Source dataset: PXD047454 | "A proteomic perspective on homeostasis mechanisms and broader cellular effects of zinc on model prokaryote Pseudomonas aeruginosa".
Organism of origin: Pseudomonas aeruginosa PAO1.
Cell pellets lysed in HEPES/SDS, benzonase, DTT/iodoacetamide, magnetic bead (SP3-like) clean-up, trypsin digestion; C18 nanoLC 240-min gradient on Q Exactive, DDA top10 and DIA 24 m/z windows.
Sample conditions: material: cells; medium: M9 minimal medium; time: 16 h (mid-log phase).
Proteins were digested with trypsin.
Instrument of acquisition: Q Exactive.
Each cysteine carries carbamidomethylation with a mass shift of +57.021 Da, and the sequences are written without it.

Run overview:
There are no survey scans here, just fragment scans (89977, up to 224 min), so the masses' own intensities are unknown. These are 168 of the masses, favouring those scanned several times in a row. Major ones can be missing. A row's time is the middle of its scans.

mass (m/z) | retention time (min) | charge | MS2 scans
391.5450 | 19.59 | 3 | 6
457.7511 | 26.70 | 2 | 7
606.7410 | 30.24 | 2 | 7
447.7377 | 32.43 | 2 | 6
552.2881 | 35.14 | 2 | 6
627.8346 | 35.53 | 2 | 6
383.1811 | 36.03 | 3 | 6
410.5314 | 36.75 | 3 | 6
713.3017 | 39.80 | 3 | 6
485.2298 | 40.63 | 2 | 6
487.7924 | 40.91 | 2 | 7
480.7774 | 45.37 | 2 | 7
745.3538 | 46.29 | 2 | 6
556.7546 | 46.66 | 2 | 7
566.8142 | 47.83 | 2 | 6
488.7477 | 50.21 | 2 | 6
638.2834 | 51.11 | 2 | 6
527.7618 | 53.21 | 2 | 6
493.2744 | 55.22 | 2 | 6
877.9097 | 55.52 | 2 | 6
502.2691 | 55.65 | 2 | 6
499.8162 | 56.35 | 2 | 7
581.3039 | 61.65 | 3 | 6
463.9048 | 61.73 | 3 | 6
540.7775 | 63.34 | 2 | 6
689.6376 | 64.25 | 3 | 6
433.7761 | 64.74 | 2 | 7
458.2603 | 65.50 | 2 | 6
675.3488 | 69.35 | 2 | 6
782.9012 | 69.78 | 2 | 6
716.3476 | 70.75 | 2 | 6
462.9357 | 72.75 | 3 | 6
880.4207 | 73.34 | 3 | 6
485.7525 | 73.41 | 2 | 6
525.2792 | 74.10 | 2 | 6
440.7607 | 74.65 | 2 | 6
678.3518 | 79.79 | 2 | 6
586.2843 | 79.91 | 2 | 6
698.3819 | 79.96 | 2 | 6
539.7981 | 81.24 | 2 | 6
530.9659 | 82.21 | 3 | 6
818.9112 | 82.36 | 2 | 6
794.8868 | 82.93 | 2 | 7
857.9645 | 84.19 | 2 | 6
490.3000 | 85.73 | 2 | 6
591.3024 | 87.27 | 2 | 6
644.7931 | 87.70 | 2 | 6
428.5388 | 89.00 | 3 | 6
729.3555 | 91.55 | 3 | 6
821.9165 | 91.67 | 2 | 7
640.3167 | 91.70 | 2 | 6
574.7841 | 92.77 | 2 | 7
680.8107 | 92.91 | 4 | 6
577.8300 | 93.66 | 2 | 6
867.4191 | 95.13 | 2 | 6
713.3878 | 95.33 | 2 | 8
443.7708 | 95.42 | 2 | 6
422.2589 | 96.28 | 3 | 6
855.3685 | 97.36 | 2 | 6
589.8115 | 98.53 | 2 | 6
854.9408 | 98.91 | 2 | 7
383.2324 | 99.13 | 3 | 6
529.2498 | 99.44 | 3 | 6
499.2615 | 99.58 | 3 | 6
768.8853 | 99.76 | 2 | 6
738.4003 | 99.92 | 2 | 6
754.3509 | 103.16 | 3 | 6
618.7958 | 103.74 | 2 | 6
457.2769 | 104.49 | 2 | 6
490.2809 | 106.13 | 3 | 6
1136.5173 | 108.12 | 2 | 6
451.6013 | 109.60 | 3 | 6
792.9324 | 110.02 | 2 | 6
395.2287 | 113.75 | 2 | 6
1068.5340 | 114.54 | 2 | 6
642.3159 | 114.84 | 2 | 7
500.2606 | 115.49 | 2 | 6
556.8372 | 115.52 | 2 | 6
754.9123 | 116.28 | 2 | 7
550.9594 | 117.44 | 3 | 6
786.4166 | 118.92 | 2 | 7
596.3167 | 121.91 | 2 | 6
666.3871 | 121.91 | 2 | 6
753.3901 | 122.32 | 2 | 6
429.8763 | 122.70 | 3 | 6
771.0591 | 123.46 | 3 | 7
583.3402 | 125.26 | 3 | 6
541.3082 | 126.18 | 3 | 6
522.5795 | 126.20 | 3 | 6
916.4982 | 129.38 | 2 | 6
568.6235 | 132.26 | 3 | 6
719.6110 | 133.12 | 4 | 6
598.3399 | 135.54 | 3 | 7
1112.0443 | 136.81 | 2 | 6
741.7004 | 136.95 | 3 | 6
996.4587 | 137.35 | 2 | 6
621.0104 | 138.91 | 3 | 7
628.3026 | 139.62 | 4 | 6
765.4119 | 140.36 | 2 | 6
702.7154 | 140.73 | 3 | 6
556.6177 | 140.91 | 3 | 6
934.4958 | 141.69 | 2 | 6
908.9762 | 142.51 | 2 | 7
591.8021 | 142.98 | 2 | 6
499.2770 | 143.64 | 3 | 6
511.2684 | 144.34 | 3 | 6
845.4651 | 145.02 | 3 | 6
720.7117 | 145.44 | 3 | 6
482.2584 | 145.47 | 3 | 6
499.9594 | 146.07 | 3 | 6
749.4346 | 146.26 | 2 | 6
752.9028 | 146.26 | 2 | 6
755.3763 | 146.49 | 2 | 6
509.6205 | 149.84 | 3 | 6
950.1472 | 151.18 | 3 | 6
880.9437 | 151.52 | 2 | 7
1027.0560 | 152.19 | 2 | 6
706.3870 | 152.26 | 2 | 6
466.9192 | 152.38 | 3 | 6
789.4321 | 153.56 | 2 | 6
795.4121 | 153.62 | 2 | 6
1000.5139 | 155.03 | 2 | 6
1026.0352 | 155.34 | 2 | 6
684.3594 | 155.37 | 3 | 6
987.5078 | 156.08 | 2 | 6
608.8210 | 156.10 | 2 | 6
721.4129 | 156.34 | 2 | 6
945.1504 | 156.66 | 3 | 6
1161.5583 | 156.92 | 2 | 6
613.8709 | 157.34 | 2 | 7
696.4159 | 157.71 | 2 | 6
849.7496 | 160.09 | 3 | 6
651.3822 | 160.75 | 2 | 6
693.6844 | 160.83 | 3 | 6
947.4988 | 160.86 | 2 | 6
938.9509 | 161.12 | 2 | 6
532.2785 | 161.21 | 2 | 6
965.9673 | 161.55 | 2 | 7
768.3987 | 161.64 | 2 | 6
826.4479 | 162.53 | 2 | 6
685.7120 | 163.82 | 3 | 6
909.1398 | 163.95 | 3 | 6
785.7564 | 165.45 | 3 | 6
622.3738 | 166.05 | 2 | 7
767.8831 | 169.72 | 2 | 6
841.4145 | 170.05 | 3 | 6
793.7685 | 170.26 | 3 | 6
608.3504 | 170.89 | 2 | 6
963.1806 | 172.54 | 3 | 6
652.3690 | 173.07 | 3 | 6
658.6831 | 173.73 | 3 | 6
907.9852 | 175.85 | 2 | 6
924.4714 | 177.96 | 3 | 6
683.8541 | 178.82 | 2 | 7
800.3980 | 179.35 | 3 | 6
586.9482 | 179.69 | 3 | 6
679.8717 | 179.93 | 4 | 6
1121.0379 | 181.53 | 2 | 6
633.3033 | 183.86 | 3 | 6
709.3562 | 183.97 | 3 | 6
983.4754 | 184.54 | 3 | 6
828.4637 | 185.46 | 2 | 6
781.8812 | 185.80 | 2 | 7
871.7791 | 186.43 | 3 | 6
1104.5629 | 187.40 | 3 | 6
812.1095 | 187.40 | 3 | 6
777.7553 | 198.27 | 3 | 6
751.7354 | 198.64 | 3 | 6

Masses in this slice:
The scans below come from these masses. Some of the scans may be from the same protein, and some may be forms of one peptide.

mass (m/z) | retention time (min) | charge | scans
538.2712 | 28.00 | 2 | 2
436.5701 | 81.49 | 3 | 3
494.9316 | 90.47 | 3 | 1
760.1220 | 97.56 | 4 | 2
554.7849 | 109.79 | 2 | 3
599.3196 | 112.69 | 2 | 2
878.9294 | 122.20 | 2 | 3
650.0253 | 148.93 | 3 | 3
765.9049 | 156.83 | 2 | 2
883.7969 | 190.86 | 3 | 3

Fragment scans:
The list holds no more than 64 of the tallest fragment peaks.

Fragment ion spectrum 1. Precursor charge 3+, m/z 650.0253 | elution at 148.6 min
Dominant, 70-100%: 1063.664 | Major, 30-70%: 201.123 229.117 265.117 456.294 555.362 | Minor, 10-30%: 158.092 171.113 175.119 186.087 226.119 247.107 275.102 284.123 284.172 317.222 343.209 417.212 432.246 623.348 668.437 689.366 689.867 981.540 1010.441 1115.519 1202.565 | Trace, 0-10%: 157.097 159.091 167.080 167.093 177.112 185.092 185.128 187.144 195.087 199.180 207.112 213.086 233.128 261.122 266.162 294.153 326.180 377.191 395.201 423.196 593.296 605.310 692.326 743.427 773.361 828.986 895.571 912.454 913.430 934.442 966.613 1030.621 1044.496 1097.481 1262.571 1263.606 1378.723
Best hit: EYGIEVGHPANLLVLPAR (99%)
From: Cytosine deaminase (codA, Q9I680)
Annotation:
y1-NH3	158.092
y1	175.119
a2	265.117
b2-H2O	275.102
y3-NH3	326.180
y3	343.209
internal EVGH	423.196
y4	456.294
y5	555.362
y14^2	743.427
y8	895.571
y9	966.613
y10	1063.664
b12-NH3	1263.606

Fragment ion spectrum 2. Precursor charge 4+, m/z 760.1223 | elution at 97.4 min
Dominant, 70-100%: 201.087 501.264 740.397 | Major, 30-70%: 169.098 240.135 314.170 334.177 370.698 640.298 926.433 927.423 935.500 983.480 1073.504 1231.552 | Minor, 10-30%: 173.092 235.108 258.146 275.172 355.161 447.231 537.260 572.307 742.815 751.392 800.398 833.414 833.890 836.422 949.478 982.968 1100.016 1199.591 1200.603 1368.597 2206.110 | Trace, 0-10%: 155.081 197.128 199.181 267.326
Best hit: none found

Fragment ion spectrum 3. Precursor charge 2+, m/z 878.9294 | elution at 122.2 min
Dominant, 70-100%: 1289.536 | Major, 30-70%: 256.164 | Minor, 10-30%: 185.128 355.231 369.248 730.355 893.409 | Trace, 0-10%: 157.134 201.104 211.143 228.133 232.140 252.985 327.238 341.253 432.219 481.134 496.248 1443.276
Best hit: IAALVPMEQAADDAGER (90%)
From: Cytosine deaminase (codA, Q9I680)
Annotation:
a2	157.134
b2	185.128
b3	256.164
a4	341.253
internal AALV	355.231
b4	369.248
y4	432.219
y12	1289.536

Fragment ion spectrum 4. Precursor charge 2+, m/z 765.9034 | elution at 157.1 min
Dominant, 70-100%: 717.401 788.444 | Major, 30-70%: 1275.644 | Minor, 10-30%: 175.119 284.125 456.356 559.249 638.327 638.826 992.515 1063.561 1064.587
Best hit: AALPDAGFAPNAFLR (90%)
From: Probable oxidoreductase (PA1880, Q9I2L7)
Annotation:
y1	175.119
internal PDA	284.125
internal PDAGFA	559.249
y12^2	638.327
y12^2 M+1	638.826
y6	717.401
y7	788.444
y9	992.515
y10	1063.561
y12	1275.644

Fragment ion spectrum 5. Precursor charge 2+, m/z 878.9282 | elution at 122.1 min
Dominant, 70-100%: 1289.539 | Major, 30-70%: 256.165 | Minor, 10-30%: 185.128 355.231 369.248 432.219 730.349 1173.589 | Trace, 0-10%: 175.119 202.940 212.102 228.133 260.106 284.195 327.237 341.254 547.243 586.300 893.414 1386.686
Same precursor as scan 3 and at about the same time. The peaks in common include that scan's b2, b3, b4, y4 and y12.
Best hit: IAALVPMEQAADDAGER (90%)
From: Cytosine deaminase (codA, Q9I680)
Annotation:
y1	175.119
b2	185.128
b3	256.165
internal ALV	284.195
a4	341.254
internal AALV	355.231
b4	369.248
y4	432.219
y5	547.243
y12	1289.539

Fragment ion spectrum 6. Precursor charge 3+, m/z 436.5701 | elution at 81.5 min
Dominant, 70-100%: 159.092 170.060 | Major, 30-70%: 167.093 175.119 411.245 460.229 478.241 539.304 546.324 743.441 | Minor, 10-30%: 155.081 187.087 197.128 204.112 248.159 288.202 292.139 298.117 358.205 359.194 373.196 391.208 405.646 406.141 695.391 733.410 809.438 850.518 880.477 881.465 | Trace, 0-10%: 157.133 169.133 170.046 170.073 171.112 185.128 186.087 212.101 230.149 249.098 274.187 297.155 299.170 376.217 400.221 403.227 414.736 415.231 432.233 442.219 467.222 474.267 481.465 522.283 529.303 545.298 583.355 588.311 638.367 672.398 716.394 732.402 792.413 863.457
Best hit: WQIANGVQHVR (99%)
From: Cytosine deaminase (codA, Q9I680)
Annotation:
immonium W	159.092
y1	175.119
y2	274.187
b2-NH3	298.117
internal IAN	299.170
y3	411.245
y8-NH3^2	432.233
y4-NH3	522.283
y4	539.304
y5	638.367
y6	695.391
y7-NH3	792.413
y7	809.438
y8-NH3	863.457
y8	880.477

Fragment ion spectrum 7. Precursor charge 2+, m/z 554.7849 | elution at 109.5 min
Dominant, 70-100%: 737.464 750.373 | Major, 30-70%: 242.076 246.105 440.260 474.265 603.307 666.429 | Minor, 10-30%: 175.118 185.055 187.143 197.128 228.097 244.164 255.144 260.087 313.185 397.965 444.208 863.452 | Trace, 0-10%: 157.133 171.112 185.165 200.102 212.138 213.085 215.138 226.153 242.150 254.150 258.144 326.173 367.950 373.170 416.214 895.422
Best hit: SGTLFEGIER (99%)
From: Cytosine deaminase (codA, Q9I680)
Annotation:
internal GI	171.112
y1	175.118
internal TL-CO	187.143
internal TL-H2O	197.128
internal TL	215.138
b3-H2O	228.097
b3	246.105
y4	474.265
y5	603.307
y6	750.373
y7	863.452
Probably co-isolated: DSGLAIIPAPR, charge 2, m/z 555.32; its peaks: b3 260.087, b4 373.170, y4 440.260, b5 444.208, y6 666.429, y7 737.464

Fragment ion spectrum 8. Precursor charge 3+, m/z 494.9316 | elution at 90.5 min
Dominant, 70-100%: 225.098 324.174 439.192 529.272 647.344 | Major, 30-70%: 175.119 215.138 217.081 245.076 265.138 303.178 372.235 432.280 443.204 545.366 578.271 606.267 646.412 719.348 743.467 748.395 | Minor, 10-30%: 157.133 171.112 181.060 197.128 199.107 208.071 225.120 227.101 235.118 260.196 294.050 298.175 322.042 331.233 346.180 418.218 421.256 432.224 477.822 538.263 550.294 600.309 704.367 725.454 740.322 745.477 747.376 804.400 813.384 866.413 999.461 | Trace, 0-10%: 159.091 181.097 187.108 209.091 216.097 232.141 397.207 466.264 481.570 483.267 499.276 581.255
Best hit: SHVDVSDPTLTALK (99%)
From: Cytosine deaminase (codA, Q9I680)
Annotation:
b2	225.098
y2	260.196
y3	331.233
y7^2	372.235
y4	432.280
b4	439.192
b5	538.263
y5	545.366
y6	646.412
y7-H2O	725.454
b7	740.322
y7	743.467

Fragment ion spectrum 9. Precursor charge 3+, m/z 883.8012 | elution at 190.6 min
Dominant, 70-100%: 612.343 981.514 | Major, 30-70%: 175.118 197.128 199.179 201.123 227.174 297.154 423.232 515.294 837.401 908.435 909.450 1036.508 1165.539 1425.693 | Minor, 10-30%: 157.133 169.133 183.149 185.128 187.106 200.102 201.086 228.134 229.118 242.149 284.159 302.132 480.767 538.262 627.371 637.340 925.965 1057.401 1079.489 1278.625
Best hit: LLAETVPAQTTVFLEQAEAVDFTR (50%) / LVAETLPAQTTVFLEQAEAVDFTR (40%)
From: Cytosine deaminase (codA, Q9I680), if the peptide is right
Annotation (first sequence):
internal LA-CO	157.133
internal VP-CO	169.133
y1	175.118
internal LA	185.128
internal VP	197.128
a2	199.179
internal AQ	200.102
internal AE	201.086
internal TV	201.123
b2	227.174
internal PAQ	297.154
internal AET	302.132
y3	423.232
y4	538.262
b6	627.371
y5	637.340
y7	837.401
y8	908.435
y9	1036.508
y10	1165.539
y11	1278.625
y12	1425.693

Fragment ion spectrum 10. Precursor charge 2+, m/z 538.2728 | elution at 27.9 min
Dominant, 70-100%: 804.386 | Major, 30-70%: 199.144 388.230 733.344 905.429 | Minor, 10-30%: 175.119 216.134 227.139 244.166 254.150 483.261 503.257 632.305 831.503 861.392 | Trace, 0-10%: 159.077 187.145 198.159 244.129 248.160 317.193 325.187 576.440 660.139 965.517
Best hit: no peptide assigned

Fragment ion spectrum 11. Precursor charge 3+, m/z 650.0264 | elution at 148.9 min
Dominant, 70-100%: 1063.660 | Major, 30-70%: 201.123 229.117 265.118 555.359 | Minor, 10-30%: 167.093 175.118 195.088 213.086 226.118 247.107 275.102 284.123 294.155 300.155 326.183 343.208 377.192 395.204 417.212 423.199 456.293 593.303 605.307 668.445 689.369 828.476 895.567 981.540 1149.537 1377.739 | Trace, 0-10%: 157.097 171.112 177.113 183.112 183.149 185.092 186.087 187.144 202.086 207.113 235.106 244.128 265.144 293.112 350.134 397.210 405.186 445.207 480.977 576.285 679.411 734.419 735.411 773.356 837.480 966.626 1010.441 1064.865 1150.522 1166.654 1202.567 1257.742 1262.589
Same precursor as scan 1 and at about the same time. Shared peaks include that scan's y1, y3, y4, y5, y8 and y10.
Best hit: EYGIEVGHPANLLVLPAR (99%)
From: Cytosine deaminase (codA, Q9I680)
Annotation:
internal VG	157.097
internal GH-CO	167.093
internal GI	171.112
y1	175.118
internal AN	186.087
internal GH	195.088
internal EV-CO	201.123
internal EV	229.117
a2	265.118
b2-H2O	275.102
b2	293.112
internal VGH	294.155
internal GIE	300.155
y3-NH3	326.183
y3	343.208
b3	350.134
internal EVGH	423.199
b4-H2O	445.207
y4	456.293
y5	555.359
y6	668.445
y14-H2O^2	734.419
y16^2	828.476
y8	895.567
y10	1063.660
b11-H2O	1149.537
b11-NH3	1150.522
y12	1257.742

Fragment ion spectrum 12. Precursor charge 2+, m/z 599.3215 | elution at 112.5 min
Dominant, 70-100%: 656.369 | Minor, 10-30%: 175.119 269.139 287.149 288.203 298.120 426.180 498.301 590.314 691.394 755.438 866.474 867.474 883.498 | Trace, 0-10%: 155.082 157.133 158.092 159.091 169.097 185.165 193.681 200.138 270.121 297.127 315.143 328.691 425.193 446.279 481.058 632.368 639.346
Best hit: QWQVPAAELR (99%)
From: Probable oxidoreductase (PA1880, Q9I2L7)
Annotation:
y1-NH3	158.092
immonium W	159.091
internal PA	169.097
y1	175.119
a2	287.149
y2	288.203
b2-NH3	298.120
b2	315.143
y6^2	328.691
b3-H2O	425.193
b3-NH3	426.180
parent-H2O^2	590.314
y6-NH3	639.346
y6	656.369
y7	755.438
y8-NH3	866.474
y8-NH3 M+1	867.474
y8	883.498

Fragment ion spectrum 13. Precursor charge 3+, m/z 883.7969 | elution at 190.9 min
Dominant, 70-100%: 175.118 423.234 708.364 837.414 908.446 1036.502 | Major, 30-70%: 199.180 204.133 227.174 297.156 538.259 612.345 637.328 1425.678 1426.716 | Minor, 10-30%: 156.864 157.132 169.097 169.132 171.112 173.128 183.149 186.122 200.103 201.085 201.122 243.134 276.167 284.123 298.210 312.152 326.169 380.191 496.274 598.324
Best hit: LLAETVPAQTTVFLEQAEAVDFTR (90%) / LVAETLPAQTTVFLEQAEAVDFTR (5%)
From: Cytosine deaminase (codA, Q9I680)
Annotation (first sequence):
internal PA	169.097
internal AV	171.112
internal TV-CO	173.128
y1	175.118
a2	199.180
internal AQ	200.103
internal AE	201.085
internal TV	201.122
b2	227.174
internal LE	243.134
y2	276.167
internal PAQ	297.156
b3	298.210
y3	423.234
y4	538.259
y5	637.328
y6	708.364
y7	837.414
y8	908.446
y9	1036.502
y12	1425.678

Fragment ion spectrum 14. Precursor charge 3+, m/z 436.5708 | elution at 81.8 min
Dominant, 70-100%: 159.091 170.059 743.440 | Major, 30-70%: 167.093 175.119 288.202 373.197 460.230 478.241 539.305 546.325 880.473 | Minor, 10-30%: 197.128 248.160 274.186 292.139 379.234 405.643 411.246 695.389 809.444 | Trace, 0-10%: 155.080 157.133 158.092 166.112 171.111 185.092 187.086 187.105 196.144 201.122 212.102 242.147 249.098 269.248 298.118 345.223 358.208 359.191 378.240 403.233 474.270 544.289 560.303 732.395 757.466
The same precursor as scan 6 and at about the same time. Recurring here: that scan's y1, y2, y3, y4, y6, y7 and y8.
Best hit: WQIANGVQHVR (99%)
From: Cytosine deaminase (codA, Q9I680)
Annotation:
y1-NH3	158.092
immonium W	159.091
y1	175.119
y2	274.186
b2-NH3	298.118
y3	411.246
y4	539.305
y6	695.389
y7	809.444
y8	880.473

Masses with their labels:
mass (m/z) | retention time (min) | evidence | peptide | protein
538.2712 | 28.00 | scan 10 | not assigned | -
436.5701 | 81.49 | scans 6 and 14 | WQIANGVQHVR | codA
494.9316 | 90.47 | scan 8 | SHVDVSDPTLTALK | codA
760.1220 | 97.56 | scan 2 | not assigned | -
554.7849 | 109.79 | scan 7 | SGTLFEGIER | codA
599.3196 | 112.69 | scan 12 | QWQVPAAELR | Probable oxidoreductase (Q9I2L7)
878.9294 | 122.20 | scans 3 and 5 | IAALVPMEQAADDAGER | codA
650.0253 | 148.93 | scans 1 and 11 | EYGIEVGHPANLLVLPAR | codA
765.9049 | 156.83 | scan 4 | AALPDAGFAPNAFLR | Probable oxidoreductase (Q9I2L7)
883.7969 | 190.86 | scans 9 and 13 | LLAETVPAQTTVFLEQAEAVDFTR | codA

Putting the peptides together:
- Scans 1, 3, 5, 6, 7, 8, 11, 13 and 14: 6 peptides of Cytosine deaminase (codA, Q9I680). These scans cover residues 24-40, 73-82, 105-129, 360-377 and 398-421 of its 423 residues. Scan 9 may belong here too.
- Scans 4 and 12: 2 peptides of Probable oxidoreductase (PA1880, Q9I2L7). These scans cover residues 42-56 and 149-158 of its 731 residues.